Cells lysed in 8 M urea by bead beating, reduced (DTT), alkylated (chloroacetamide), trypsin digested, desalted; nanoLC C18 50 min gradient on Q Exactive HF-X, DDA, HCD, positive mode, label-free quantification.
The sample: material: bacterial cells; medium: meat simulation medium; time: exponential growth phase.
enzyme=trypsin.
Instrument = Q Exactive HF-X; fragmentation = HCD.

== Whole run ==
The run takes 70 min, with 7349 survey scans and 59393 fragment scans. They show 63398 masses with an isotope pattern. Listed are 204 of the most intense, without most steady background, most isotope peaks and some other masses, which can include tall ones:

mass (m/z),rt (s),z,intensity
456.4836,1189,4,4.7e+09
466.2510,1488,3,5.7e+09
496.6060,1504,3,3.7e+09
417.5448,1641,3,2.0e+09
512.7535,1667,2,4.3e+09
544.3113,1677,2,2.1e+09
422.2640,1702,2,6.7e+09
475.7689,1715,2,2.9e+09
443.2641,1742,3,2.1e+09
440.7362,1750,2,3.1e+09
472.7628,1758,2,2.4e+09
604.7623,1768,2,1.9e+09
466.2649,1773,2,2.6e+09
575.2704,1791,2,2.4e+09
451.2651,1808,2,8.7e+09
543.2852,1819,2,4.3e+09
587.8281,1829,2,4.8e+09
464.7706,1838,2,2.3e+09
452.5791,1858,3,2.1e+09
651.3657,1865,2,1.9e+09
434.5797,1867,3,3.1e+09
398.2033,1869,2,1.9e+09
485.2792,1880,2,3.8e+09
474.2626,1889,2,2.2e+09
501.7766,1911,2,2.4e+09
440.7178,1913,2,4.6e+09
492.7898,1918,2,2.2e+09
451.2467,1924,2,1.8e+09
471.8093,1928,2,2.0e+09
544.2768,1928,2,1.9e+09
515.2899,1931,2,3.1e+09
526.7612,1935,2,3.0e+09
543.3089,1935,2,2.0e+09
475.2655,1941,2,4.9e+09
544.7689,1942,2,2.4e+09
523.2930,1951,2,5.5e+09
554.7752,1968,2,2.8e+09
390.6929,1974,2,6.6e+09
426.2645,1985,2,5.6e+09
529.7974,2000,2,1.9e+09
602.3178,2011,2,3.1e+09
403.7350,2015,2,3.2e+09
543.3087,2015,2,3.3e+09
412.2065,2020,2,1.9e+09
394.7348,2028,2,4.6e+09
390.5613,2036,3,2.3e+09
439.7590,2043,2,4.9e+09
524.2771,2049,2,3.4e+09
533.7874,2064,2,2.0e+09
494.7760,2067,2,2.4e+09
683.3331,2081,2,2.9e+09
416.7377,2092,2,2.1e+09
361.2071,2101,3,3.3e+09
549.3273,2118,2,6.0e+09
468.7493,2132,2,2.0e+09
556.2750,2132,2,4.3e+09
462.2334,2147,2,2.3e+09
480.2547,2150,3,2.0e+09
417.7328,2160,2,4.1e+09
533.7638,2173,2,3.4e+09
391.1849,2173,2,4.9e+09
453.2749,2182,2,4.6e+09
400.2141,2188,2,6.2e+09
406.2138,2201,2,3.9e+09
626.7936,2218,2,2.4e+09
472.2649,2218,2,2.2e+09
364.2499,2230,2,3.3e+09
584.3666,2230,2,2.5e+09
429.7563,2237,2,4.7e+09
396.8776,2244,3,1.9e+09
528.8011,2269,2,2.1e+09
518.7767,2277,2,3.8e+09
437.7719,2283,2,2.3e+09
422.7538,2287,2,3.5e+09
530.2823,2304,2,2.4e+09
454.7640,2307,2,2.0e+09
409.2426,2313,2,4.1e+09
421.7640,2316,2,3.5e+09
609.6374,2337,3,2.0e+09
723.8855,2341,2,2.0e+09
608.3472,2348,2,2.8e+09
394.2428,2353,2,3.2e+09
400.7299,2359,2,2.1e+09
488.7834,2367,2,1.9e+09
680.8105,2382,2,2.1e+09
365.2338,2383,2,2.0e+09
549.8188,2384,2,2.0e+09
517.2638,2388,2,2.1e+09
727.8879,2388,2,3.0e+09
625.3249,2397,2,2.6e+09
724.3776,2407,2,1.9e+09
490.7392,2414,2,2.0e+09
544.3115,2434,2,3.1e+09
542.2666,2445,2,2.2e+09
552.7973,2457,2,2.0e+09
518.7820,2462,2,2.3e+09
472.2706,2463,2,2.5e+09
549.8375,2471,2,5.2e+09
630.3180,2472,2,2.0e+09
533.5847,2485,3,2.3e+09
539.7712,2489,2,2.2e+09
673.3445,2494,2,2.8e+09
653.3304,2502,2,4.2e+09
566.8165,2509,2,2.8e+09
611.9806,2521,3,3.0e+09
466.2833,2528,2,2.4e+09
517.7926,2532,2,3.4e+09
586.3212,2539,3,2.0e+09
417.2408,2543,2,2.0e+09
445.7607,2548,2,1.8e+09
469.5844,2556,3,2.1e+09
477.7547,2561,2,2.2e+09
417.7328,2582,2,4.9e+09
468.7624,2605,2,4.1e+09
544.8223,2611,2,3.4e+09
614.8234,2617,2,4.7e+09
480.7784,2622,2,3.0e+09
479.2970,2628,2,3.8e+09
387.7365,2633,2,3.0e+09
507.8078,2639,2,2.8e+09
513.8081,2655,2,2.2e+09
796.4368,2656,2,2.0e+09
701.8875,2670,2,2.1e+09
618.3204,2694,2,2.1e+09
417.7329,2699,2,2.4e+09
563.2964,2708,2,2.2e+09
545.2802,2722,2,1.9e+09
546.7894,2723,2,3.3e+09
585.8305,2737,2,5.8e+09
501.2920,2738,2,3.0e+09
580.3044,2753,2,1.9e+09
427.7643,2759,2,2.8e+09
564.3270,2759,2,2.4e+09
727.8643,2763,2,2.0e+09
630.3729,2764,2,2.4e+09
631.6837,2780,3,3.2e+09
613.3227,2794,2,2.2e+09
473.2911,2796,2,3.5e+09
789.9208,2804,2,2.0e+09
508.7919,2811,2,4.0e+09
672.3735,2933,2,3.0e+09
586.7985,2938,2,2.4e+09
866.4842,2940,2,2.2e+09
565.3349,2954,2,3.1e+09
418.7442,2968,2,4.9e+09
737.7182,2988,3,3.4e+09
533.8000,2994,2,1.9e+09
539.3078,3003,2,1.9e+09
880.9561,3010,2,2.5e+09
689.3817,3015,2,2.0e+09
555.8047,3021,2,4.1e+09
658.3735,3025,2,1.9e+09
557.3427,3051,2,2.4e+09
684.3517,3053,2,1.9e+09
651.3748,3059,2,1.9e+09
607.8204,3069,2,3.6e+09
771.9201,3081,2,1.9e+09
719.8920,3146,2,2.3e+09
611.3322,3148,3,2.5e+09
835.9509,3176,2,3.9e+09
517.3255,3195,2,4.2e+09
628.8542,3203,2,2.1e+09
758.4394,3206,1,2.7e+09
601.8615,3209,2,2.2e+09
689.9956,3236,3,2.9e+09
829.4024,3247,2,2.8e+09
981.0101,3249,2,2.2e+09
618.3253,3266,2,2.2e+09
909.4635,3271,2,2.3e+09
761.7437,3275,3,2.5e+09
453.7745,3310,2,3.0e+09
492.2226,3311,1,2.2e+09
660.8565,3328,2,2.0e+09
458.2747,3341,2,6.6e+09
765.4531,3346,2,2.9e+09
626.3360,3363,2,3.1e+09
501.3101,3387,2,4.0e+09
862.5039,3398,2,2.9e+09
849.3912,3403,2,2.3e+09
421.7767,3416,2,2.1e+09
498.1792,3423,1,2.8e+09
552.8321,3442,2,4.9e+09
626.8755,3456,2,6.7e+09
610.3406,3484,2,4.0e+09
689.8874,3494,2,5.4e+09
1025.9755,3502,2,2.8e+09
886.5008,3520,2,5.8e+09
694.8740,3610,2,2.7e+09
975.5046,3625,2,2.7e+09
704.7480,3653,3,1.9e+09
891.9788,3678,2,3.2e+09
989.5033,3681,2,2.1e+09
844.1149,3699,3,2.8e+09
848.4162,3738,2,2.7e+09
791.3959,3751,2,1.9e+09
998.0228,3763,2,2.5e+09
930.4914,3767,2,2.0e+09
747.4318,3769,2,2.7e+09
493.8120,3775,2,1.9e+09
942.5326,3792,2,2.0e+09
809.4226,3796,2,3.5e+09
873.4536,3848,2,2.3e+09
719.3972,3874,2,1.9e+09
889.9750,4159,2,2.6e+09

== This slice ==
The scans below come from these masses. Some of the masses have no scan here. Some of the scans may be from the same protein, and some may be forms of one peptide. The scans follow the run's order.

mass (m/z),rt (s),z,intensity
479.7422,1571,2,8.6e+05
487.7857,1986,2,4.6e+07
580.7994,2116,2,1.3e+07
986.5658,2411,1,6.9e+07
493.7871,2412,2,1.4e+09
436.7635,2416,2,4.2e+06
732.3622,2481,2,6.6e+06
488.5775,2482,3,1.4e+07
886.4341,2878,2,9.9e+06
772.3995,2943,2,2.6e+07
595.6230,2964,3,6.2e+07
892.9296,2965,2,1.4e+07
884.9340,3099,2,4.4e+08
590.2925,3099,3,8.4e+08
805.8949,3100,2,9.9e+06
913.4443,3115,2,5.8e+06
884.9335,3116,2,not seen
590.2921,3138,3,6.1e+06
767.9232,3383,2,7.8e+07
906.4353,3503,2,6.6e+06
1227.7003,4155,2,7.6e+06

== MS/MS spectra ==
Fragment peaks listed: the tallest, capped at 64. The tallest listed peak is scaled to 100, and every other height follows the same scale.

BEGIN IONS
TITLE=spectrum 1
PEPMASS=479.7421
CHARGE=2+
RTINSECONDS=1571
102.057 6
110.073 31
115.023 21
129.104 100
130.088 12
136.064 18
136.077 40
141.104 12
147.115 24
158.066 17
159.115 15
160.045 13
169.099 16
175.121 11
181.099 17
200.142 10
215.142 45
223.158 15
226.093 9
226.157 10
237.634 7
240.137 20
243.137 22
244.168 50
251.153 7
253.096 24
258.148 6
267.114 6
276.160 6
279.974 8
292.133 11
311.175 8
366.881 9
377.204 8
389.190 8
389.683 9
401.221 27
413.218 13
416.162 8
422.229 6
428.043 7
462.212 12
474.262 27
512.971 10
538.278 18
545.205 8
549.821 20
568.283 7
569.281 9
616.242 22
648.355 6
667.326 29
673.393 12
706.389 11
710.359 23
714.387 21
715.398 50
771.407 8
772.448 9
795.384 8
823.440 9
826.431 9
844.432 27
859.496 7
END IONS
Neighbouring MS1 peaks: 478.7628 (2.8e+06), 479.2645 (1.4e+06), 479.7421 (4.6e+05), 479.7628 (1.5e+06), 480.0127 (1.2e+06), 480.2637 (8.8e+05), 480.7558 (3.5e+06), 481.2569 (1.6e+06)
Matches:
#1 DHYEAVPK	99%
Assigned peaks:
mz,ion
129.104,y1-H2O
244.168,y2
136.077,Imm-Y
110.073,Imm-H
147.115,y1
253.096,b2
616.242,b5
413.218,y7-H2O++
130.088,y1-NH3
706.389,y6
226.157,y2-H2O
545.205,b4
416.162,b3
422.229,y7++
102.057,Imm-E

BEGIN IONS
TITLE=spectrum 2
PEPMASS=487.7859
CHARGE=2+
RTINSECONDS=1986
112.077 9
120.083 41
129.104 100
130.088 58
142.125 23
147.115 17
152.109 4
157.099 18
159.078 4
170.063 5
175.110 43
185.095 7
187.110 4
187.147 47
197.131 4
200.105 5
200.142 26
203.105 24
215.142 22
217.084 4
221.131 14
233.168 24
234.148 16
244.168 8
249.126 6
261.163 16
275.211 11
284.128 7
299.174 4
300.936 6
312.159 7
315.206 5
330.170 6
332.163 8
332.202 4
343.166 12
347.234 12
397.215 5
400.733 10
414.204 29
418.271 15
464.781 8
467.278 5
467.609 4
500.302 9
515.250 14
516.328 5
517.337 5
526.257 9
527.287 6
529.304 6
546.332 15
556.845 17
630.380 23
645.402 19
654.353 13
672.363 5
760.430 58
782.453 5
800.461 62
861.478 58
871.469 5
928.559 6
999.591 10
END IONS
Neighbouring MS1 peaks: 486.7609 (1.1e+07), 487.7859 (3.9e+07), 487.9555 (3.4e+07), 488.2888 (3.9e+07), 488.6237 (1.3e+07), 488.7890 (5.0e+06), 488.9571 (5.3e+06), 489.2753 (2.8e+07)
Matches:
#1 ITDVQAISK	99%
Assigned peaks:
mz,ion
129.104,y1-H2O
130.088,y1-NH3
760.430,y7
861.478,y8
187.147,a2
414.204,int(DVQA)
215.142,b2
645.402,y6
147.115,y1
234.148,y2
546.332,y5
418.271,y4
343.166,int(DVQ)
347.234,y3
312.159,b3-H2O
529.304,y5-NH3
330.170,b3
197.131,b2-H2O
299.174,int(VQA)
Apparently also in the isolation window: TTFLAKPGEIEKK, 3+, precursor 487.95. Ions: b2 203.105, y2 275.211, y4 517.337, y7 800.461, y8 928.559, y9 999.591

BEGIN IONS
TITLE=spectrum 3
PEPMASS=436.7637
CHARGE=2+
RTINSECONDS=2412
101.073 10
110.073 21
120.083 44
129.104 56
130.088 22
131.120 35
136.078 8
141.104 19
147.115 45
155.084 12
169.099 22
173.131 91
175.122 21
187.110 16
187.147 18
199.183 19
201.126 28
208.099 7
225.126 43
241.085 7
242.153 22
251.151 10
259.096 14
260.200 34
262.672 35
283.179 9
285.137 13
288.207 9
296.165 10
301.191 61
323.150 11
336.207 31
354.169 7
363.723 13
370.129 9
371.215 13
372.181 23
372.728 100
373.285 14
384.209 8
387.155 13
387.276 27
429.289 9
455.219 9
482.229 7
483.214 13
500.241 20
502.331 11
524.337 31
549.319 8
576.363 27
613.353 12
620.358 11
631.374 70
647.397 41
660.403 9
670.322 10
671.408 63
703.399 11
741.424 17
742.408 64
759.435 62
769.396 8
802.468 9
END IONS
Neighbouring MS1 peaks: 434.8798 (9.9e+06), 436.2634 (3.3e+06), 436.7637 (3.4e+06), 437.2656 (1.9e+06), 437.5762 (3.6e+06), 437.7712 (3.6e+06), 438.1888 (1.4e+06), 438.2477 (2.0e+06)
Matches:
#1 IQEEIIK	99%
Assigned peaks:
mz,ion
631.374,y5
742.408,y6-NH3
759.435,y6
129.104,y1-H2O
147.115,y1
225.126,b2-NH3
260.200,y2
372.181,int(EEI)
242.153,b2
130.088,y1-NH3
500.241,b4
741.424,y6-H2O
373.285,y3
371.215,y6-H2O++
387.155,int(QEE)
483.214,b4-NH3
502.331,y4
101.073,Imm-Q
482.229,b4-H2O
354.169,b3-NH3

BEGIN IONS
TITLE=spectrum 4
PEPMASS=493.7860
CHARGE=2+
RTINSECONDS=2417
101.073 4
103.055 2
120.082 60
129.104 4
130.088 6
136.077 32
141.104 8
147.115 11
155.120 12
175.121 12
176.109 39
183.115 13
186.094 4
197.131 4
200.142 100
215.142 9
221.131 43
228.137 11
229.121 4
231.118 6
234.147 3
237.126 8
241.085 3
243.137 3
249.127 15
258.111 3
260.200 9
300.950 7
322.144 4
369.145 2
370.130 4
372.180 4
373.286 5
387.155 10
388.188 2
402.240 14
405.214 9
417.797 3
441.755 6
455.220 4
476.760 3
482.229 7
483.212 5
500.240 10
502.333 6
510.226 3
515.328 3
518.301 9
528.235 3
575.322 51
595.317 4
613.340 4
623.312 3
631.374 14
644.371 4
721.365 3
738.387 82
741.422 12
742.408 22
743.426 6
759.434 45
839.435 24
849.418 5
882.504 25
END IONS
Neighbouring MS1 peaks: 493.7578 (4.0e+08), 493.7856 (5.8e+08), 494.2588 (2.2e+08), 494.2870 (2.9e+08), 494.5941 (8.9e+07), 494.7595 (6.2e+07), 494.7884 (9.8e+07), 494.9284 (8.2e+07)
Compared with scan 3, this peptide measures about 114.04 Da heavier. Shared peaks include scan 3's y1, y2, y3, y4, y5 and y6.
Matches:
#1 NIQEEIIK	99%
Assigned peaks:
mz,ion
200.142,a2
759.434,y6
742.408,y6-NH3
631.374,y5
741.422,y6-H2O
147.115,y1
228.137,b2
387.155,int(QEE)
500.240,int(IQEE)
260.200,y2
502.333,y4
130.088,y1-NH3
373.286,y3
129.104,y1-H2O
372.180,int(EEI)
101.073,Imm-Q
369.145,int(QEE-H2O)
Apparently also in the isolation window: FTYGLTER, 2+, precursor 493.76. Ions: y1 175.121, b2 249.127, y3 405.214, y4 518.301, y5 575.322, y6 738.387, y7 839.435

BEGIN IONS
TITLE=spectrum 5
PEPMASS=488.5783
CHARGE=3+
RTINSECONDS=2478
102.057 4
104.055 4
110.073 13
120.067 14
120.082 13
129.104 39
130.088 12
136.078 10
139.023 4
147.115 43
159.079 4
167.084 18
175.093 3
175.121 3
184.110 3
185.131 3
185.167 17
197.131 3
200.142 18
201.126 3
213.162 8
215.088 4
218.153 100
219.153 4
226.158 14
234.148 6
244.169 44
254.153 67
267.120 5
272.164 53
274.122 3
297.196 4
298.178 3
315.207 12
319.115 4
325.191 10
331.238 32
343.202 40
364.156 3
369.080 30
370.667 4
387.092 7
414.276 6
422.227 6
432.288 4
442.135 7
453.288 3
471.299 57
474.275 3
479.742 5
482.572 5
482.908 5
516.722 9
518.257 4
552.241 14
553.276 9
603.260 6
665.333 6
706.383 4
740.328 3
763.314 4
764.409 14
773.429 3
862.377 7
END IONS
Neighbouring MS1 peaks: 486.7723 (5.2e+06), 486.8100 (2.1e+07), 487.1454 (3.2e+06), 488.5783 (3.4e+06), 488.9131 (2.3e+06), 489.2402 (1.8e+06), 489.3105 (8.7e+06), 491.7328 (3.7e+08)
Relative to scan 1, the neutral mass is about 505.24 Da heavier. Recurring here: scan 1's y1, y2, y6 and y7++.
Matches:
#1 QMVFDHYEAVPK	85%
#2 QMVFDHYEVAPK	15%
Two adjacent residues could be the other way round.
Assigned peaks, assuming the first:
mz,ion
272.164,y5++
244.169,y2
147.115,y1
129.104,y1-H2O
552.241,b9-H2O++
226.158,y2-H2O
110.073,Imm-H
120.082,Imm-F
130.088,y1-NH3
136.078,Imm-Y
516.722,b8-H2O++
553.276,y9++
422.227,y7++
414.276,y4
482.908,precursor-H2O+++ iso1
482.572,precursor-H2O+++
479.742,y8++
102.057,Imm-E
104.055,Imm-M
370.667,b6-H2O++
706.383,y6
364.156,int(YEA)
740.328,b6-H2O

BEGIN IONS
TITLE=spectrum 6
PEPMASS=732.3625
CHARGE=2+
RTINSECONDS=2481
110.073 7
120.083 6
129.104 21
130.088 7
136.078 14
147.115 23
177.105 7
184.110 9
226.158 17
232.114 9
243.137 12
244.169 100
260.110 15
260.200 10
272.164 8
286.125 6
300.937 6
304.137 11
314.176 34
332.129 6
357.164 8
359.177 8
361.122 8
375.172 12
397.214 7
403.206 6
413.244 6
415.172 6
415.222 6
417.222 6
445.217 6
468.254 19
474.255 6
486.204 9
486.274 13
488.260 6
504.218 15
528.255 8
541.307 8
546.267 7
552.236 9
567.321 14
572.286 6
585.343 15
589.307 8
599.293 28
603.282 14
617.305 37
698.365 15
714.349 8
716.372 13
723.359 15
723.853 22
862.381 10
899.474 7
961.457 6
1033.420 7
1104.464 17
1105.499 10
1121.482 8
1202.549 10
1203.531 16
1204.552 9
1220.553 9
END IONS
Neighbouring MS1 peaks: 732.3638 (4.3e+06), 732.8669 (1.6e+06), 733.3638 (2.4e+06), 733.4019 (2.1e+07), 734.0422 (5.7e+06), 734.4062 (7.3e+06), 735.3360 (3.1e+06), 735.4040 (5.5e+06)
Relative to scan 1, this peptide measures about 505.24 Da heavier. The peaks in common include that scan's y1 and y2. Moved by the same mass: that scan's b5 to 1121.482 (b9 here).
Matches:
#1 QMVFDHYEAVPK	85%
#2 something unlisted	15%
Assigned peaks:
mz,ion
244.169,y2
147.115,y1
723.853,precursor-NH3++
129.104,y1-H2O
226.158,y2-H2O
1104.464,b9-NH3
1203.531,b10-NH3
723.359,precursor-H2O++
260.110,b2
136.078,Imm-Y
1202.549,b10-H2O
1220.553,b10
232.114,a2
552.236,b9-H2O++
359.177,b3
1121.482,b9
130.088,y1-NH3
397.214,int(EAVP)
1033.420,b8-NH3
110.073,Imm-H
120.083,Imm-F

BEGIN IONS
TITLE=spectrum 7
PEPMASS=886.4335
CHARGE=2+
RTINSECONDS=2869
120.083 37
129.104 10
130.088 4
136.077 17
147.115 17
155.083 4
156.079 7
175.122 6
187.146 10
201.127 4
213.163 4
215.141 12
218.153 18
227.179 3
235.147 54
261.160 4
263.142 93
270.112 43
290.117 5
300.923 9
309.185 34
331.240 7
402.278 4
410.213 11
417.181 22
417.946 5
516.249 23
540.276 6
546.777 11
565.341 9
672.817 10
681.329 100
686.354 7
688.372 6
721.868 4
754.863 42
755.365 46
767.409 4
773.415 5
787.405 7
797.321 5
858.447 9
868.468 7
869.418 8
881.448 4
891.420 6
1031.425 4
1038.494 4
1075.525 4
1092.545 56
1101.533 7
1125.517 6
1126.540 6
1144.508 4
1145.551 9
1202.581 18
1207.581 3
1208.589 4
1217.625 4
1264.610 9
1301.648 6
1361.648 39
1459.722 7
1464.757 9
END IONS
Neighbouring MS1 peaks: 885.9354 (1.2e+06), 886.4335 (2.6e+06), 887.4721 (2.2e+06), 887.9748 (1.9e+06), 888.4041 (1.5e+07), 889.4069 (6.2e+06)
Matches:
#1 VYFPGDPNNSDYALAK with an M+1 precursor	99%
Assigned peaks:
mz,ion
681.329,y13++
263.142,b2
1092.545,y10
235.147,a2
755.365,y14++ iso1
270.112,int(PGD)
754.863,y14++
1361.648,y13
120.083,Imm-F
417.181,int(FPGD)
218.153,y2
147.115,y1
136.077,Imm-Y
546.777,y10++
410.213,b3
129.104,y1-H2O
672.817,y13-NH3++
565.341,y5
331.240,y3
402.278,y4
767.409,y7
130.088,y1-NH3
1208.589,y11 iso1
201.127,y2-NH3
1075.525,y10-NH3
155.083,int(PG)
881.448,y8
1207.581,y11

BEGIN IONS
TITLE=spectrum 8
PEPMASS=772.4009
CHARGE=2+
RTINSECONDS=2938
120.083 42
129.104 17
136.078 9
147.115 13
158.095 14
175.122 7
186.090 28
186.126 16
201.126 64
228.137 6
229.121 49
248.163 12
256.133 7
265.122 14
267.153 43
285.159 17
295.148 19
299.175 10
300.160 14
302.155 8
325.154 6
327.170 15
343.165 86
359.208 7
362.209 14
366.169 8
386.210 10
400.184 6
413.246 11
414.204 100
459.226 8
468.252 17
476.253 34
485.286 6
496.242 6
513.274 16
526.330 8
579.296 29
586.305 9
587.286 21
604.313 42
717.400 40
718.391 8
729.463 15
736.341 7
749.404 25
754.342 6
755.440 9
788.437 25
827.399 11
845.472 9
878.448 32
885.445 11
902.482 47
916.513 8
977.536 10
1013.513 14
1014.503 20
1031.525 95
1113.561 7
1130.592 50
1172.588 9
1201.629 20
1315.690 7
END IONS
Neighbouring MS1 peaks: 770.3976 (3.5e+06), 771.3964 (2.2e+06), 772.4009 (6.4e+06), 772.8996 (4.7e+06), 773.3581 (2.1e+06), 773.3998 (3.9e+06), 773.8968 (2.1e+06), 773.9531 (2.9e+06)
Matches:
#1 DLNAVENAIQNNTK	99%
Assigned peaks:
mz,ion
414.204,b4
1031.525,y9
343.165,b3
201.126,a2
1130.592,y10
229.121,b2
902.482,y8
604.313,y5
717.400,y6
476.253,y4
186.090,int(NA)
788.437,y7
587.286,y5-NH3
1014.503,y9-NH3
1201.629,y11
285.159,int(NAV)
129.104,y1-H2O
513.274,b5
300.160,int(AVE)
158.095,int(NA-CO)
362.209,y3
1013.513,y9-H2O
147.115,y1
248.163,y2
827.399,b8
386.210,y7-NH3++
299.175,int(LNA)
586.305,y5-H2O
459.226,y4-NH3
1113.561,y10-NH3
1315.690,y12
325.154,b3-H2O
228.137,int(LN)
496.242,b5-NH3

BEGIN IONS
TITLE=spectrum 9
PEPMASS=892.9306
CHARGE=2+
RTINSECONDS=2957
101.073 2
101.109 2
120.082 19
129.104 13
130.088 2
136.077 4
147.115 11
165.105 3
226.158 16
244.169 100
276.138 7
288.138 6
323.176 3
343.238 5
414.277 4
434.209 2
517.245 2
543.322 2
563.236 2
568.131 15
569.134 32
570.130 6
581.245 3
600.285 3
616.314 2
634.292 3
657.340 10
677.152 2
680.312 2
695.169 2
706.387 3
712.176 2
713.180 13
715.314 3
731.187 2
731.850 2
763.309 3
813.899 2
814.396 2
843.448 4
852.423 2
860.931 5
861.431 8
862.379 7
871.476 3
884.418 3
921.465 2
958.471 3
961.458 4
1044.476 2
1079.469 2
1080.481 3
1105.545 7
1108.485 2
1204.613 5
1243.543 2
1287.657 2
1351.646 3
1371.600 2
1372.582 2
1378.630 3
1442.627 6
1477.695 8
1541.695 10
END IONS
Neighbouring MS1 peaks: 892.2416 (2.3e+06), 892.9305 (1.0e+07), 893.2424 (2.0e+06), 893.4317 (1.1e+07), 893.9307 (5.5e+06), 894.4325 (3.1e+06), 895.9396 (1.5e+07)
Compared with scan 5, this peptide measures about 321.13 Da heavier. Shared peaks include scan 5's y1, y2, y4 and y6.
Matches:
#1 GTFQM(ox)VFDHYEAVPK	99%
Assigned peaks:
mz,ion
244.169,y2
120.082,Imm-F
226.158,y2-H2O
129.104,y1-H2O
147.115,y1
1541.695,b13
861.431,precursor-CH4SO++ iso1
1477.695,b13-CH4SO
1105.545,y9
276.138,int(FQ)
288.138,b3-H2O
1442.627,b12
860.931,precursor-CH4SO++
343.238,y3
1204.613,y10
843.448,y7
414.277,y4
136.077,Imm-Y
958.471,y8
1378.630,b12-CH4SO
884.418,precursor-NH3++
1351.646,y11
581.245,b5
706.387,y6
563.236,b5-H2O
130.088,y1-NH3
731.850,y12-NH3++
1287.657,y11-CH4SO
1371.600,b11
101.109,Imm-K
434.209,b4
814.396,y13++ iso1
101.073,Imm-Q
616.314,b6-CH4SO
813.899,y13++
1079.469,b9
517.245,b5-CH4SO
543.322,y5
680.312,b6

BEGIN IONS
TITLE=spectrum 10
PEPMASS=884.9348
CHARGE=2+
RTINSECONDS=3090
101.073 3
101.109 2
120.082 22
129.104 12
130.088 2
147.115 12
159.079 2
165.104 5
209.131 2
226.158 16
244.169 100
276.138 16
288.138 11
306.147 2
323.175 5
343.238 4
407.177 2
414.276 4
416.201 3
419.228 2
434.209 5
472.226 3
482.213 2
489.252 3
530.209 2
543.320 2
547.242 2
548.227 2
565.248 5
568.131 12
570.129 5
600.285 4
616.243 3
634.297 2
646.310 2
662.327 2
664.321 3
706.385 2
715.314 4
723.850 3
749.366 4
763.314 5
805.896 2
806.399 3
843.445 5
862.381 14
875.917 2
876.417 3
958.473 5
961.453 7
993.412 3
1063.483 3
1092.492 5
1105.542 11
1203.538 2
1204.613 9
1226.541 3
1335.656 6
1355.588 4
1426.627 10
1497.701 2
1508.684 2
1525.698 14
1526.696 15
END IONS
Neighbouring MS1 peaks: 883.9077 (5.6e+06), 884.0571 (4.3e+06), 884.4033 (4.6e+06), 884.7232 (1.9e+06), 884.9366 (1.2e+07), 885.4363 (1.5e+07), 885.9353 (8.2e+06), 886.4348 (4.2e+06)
Against scan 9, the neutral mass is about 15.99 Da lighter. Shared peaks include scan 9's y3, y4, y5, y6, y7, y8, y9 and y10. Moved by the same mass: scan 9's b5 to 565.248, b6 to 664.321, b9 to 1063.483, b11 to 1355.588, b12 to 1426.627.
Matches:
#1 GTFQMVFDHYEAVPK	99%
Assigned peaks:
mz,ion
244.169,y2
120.082,Imm-F
226.158,y2-H2O
276.138,int(FQ)
1526.696,b13 iso1
1525.698,b13
129.104,y1-H2O
147.115,y1
1105.542,y9
288.138,b3-H2O
1426.627,b12
1204.613,y10
1335.656,y11
434.209,b4
958.473,y8
843.445,y7
565.248,b5
1355.588,b11
343.238,y3
414.276,y4
1063.483,b9
1226.541,b10
664.321,b6
416.201,b4-H2O
723.850,y12-NH3++
101.073,Imm-Q
876.417,precursor-NH3++
806.399,y13++ iso1
706.385,y6
547.242,b5-H2O
130.088,y1-NH3
805.896,y13++
646.310,b6-H2O
1497.701,a13
407.177,int(FQM)
159.079,b2
543.320,y5
548.227,b5-NH3
306.147,b3
101.109,Imm-K

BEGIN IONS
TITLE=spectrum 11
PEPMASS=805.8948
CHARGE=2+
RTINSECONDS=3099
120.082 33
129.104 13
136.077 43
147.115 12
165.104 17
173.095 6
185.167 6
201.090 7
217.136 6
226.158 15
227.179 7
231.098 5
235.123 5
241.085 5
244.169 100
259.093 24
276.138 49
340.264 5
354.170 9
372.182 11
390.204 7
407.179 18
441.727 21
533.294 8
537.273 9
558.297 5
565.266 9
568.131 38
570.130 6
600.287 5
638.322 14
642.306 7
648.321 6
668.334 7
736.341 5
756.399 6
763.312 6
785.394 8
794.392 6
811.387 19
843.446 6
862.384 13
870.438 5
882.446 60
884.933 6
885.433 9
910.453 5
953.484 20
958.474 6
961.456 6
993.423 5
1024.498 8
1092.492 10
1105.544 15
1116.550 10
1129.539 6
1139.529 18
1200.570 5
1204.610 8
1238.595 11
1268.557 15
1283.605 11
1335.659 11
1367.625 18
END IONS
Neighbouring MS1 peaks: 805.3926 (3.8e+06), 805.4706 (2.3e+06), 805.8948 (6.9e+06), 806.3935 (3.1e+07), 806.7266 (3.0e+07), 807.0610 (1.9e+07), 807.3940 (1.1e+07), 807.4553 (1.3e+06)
Against scan 6, the neutral mass is about 147.06 Da heavier. Shared peaks include that scan's y1 and y2. Moved by the same mass: scan 6's b2 to 407.179 (b3 here), b9 to 1268.557 (b10 here), b10 to 1367.625 (b11 here).
Matches:
#1 FQMVFDHYEAVPK	99%
Assigned peaks:
mz,ion
244.169,y2
276.138,b2
136.077,Imm-Y
120.082,Imm-F
1367.625,b11
407.179,b3
226.158,y2-H2O
1105.544,y9
1268.557,b10
129.104,y1-H2O
147.115,y1
1335.659,y11
1204.610,y10
668.334,y11++
843.446,y7
958.474,y8

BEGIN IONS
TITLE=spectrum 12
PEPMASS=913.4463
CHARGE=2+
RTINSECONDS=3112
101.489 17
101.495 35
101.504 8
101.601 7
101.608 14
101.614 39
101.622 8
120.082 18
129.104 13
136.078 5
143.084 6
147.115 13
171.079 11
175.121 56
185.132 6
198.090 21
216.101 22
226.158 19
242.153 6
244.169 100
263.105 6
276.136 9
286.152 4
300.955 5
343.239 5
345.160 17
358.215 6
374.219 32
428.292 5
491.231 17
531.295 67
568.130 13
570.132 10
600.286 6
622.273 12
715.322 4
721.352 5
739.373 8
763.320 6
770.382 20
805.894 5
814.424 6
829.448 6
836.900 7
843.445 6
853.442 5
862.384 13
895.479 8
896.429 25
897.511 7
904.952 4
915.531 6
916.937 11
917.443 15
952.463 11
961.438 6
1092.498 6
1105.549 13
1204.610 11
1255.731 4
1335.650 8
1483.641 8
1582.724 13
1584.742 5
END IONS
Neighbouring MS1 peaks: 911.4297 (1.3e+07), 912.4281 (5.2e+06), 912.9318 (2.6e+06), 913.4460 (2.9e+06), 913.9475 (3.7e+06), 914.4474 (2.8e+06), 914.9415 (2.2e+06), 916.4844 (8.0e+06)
Relative to scan 10, the neutral mass is about 57.02 Da heavier. Shared peaks include scan 10's y1, y2, y3, y7, y9, y10, y11 and y13++. Moved by the same mass: that scan's b2 to 216.101, b4 to 491.231, b5 to 622.273, b6 to 721.352, b12 to 1483.641.
Matches:
#1 (cam)-GTFQMVFDHYEAVPK	70%
#2 something unlisted	30%
Assigned peaks:
mz,ion
244.169,y2
216.101,b2
198.090,b2-H2O
226.158,y2-H2O
120.082,Imm-F
345.160,b3-H2O
491.231,b4
1582.724,b13
129.104,y1-H2O
147.115,y1
1105.549,y9
622.273,b5
1204.610,y10
1335.650,y11
1483.641,b12
843.445,y7
805.894,y13++
721.352,b6
343.239,y3
136.078,Imm-Y

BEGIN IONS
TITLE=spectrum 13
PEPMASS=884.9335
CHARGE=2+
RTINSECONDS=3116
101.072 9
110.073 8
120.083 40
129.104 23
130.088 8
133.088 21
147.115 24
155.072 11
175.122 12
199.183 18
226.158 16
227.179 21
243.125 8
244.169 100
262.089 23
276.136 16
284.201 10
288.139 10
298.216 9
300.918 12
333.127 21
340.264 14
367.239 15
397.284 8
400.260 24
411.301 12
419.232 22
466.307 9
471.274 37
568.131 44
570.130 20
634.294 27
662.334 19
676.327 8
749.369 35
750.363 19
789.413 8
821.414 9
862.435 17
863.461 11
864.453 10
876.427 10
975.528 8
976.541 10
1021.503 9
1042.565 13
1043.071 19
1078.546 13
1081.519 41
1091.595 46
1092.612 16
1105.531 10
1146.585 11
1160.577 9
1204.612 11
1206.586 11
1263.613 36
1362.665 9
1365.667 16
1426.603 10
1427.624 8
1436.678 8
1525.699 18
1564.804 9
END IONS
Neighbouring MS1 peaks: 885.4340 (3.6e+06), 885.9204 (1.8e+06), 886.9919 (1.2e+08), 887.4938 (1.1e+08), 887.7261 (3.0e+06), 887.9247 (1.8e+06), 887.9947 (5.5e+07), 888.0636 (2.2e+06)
Same precursor as scan 10 and at about the same time. The peaks in common include that scan's b13, y1, y2, y9 and y10.
Matches:
#1 GTFQMVFDHYEAVPK	90%
Assigned peaks:
mz,ion
244.169,y2
120.083,Imm-F
147.115,y1
129.104,y1-H2O
1525.699,b13
226.158,y2-H2O
1204.612,y10
876.427,precursor-NH3++
1105.531,y9
288.139,b3-H2O
101.072,Imm-Q
130.088,y1-NH3
110.073,Imm-H

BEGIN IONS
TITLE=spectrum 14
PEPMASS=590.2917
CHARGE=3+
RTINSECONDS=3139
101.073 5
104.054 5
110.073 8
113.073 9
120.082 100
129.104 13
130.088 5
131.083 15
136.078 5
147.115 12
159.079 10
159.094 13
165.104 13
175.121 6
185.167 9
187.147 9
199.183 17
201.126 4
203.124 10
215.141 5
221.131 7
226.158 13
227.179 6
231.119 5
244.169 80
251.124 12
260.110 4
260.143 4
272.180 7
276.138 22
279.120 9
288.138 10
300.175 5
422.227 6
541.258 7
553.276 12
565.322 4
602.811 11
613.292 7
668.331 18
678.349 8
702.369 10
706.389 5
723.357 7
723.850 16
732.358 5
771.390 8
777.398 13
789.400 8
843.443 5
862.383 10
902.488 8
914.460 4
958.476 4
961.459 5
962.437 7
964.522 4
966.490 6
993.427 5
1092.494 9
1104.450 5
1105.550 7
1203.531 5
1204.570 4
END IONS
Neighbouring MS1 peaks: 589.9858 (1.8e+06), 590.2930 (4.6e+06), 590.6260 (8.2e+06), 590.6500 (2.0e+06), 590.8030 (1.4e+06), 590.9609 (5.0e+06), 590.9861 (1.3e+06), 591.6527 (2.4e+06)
The same neutral mass as scan 13, at another charge and at about the same time. Recurring here: scan 13's y1, y2 and y9.
Matches:
#1 GTFQMVFDHYEAVPK	99%
Assigned peaks:
mz,ion
120.082,Imm-F
244.169,y2
276.138,int(FQ)
668.331,y11++
723.850,y12-NH3++
131.083,a2
129.104,y1-H2O
226.158,y2-H2O
147.115,y1
553.276,y9++
602.811,y10++
288.138,b3-H2O
159.079,b2
203.124,int(MV-CO)
110.073,Imm-H
723.357,y12-H2O++
1105.550,y9
422.227,y7++
231.119,int(MV)
732.358,y12++
104.054,Imm-M
706.389,y6
136.078,Imm-Y
843.443,y7
130.088,y1-NH3
101.073,Imm-Q
260.110,int(QM)
958.476,y8

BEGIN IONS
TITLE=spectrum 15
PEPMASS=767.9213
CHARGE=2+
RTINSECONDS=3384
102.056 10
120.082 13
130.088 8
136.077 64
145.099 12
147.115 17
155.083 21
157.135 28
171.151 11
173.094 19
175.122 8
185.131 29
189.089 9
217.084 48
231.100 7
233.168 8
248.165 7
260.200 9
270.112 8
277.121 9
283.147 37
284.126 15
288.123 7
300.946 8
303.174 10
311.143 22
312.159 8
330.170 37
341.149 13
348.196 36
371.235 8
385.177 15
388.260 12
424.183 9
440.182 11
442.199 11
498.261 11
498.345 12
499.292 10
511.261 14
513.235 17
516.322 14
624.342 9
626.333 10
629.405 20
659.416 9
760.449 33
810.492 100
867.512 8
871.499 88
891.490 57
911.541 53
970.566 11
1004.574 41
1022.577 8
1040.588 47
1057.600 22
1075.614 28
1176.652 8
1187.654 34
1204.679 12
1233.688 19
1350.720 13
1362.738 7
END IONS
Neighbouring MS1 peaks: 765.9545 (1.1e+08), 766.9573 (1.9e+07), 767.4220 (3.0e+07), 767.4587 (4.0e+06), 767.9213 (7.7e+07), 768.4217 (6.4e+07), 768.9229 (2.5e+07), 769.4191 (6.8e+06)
Matches:
#1 AIYFETPTNPLLR	90%
Assigned peaks:
mz,ion
810.492,y7
136.077,Imm-Y
911.541,y8
1040.588,y9
348.196,b3
1187.654,y10
185.131,b2
157.135,a2
120.082,Imm-F
1350.720,y11
498.345,y4
102.056,Imm-E
175.122,y1
1022.577,y9-H2O

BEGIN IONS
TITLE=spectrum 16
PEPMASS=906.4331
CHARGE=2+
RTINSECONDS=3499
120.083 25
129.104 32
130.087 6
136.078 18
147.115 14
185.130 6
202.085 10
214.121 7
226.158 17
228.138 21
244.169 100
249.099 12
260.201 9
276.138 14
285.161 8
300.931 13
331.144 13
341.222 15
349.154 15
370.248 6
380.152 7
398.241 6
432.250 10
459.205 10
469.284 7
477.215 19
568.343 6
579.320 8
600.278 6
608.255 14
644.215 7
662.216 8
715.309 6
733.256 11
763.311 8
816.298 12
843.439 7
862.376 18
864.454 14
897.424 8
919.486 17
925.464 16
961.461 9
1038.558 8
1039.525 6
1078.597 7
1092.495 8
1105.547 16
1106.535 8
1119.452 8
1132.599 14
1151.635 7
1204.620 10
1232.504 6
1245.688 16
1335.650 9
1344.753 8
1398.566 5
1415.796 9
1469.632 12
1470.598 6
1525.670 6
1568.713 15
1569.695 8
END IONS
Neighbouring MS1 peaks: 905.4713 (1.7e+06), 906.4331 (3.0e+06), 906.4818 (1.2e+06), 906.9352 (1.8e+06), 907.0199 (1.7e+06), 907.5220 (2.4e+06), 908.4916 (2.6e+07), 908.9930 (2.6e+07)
Against scan 10, this peptide measures about 43.00 Da heavier. The peaks in common include scan 10's y1, y2, y7, y9, y10 and y11. Moved by the same mass: that scan's b4 to 477.215, b5 to 608.255, b12 to 1469.632, b13 to 1568.713.
Matches:
#1 (carb)-GTFQMVFDHYEAVPK	85%
#2 something unlisted	15%
Assigned peaks:
mz,ion
244.169,y2
129.104,y1-H2O
120.083,Imm-F
477.215,b4
136.078,Imm-Y
226.158,y2-H2O
1105.547,y9
349.154,b3
1568.713,b13
147.115,y1
608.255,b5
276.138,int(FQ)
331.144,b3-H2O
1469.632,b12
459.205,b4-H2O
1204.620,y10
202.085,b2
1335.650,y11
897.424,precursor-H2O++
843.439,y7
130.087,y1-NH3

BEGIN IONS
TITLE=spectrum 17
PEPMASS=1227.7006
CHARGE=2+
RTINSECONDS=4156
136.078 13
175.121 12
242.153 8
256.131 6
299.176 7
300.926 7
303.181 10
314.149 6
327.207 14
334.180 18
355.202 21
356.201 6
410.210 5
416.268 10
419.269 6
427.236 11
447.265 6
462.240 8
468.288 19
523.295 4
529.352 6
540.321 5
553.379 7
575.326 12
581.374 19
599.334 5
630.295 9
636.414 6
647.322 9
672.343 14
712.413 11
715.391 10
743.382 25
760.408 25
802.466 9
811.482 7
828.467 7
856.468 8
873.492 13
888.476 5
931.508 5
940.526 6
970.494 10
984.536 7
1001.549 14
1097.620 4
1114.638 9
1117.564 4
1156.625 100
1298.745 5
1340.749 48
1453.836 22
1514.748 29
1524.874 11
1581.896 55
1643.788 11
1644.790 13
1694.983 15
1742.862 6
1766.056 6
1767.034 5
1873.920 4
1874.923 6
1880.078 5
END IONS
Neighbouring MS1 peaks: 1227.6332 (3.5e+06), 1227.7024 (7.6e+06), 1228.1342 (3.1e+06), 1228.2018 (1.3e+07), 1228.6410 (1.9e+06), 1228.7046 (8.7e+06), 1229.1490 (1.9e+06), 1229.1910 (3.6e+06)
Matches:
#1 IGYLQNAIGAILAPQESWLLQR	99%
Assigned peaks:
mz,ion
1156.625,y9
1581.896,y14
1340.749,y11
743.382,b7-NH3
760.408,b7
1453.836,y12
334.180,b3
1694.983,y15
672.343,b6-NH3
1001.549,b10
873.492,b8
136.078,Imm-Y
175.121,y1
575.326,b5
1524.874,y13
427.236,int(LQNA)
416.268,y3
303.181,y2
1114.638,b11
802.466,y6
242.153,int(LQ)
462.240,int(GYLQ)
856.468,b8-NH3
299.176,int(NAI)
984.536,b10-NH3
419.269,a4
940.526,y17++
447.265,b4
314.149,int(QNA)
529.352,y4
1880.078,y17
931.508,y7
1097.620,b11-NH3

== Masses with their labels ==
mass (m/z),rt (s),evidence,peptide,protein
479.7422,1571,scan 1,DHYEAVPK,fusA
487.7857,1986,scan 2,ITDVQAISK,Cystathionine gamma-lyase (A0ABM9V4Z6)
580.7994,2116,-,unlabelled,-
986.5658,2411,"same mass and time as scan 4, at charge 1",NIQEEIIK,fusA
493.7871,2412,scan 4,NIQEEIIK,fusA
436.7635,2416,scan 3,IQEEIIK,fusA
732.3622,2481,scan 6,QMVFDHYEAVPK,fusA
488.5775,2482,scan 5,QMVFDHYEAVPK,fusA
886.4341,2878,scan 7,VYFPGDPNNSDYALAK with an M+1 precursor,Cystathionine gamma-lyase (A0ABM9V4Z6)
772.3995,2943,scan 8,DLNAVENAIQNNTK,Cystathionine gamma-lyase (A0ABM9V4Z6)
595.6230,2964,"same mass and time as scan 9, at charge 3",GTFQM(ox)VFDHYEAVPK,fusA
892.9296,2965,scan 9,GTFQM(ox)VFDHYEAVPK,fusA
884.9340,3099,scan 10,GTFQMVFDHYEAVPK,fusA
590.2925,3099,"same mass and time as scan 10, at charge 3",GTFQMVFDHYEAVPK,fusA
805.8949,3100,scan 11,FQMVFDHYEAVPK,fusA
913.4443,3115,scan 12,(cam)-GTFQMVFDHYEAVPK (uncertain),"fusA, if the peptide is right"
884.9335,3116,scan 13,GTFQMVFDHYEAVPK,fusA
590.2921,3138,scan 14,GTFQMVFDHYEAVPK,fusA
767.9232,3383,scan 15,AIYFETPTNPLLR,Cystathionine gamma-lyase (A0ABM9V4Z6)
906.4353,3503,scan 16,(carb)-GTFQMVFDHYEAVPK,fusA
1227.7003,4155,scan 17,IGYLQNAIGAILAPQESWLLQR,Cystathionine gamma-lyase (A0ABM9V4Z6)

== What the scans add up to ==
- Scans 1, 3, 4, 5, 6, 9, 10, 11, 13, 14 and 16: 6 peptides of Elongation factor G (fusA, A0A9Q3XSP0). These scans cover residues 675-697 of its 703 residues. Scan 12 may belong here too.
- Scans 2, 7, 8, 15 and 17: 5 peptides of Cystathionine gamma-lyase (C122C_0003, A0ABM9V4Z6). These scans cover residues 122-157, 218-239 and 271-286 of its 380 residues.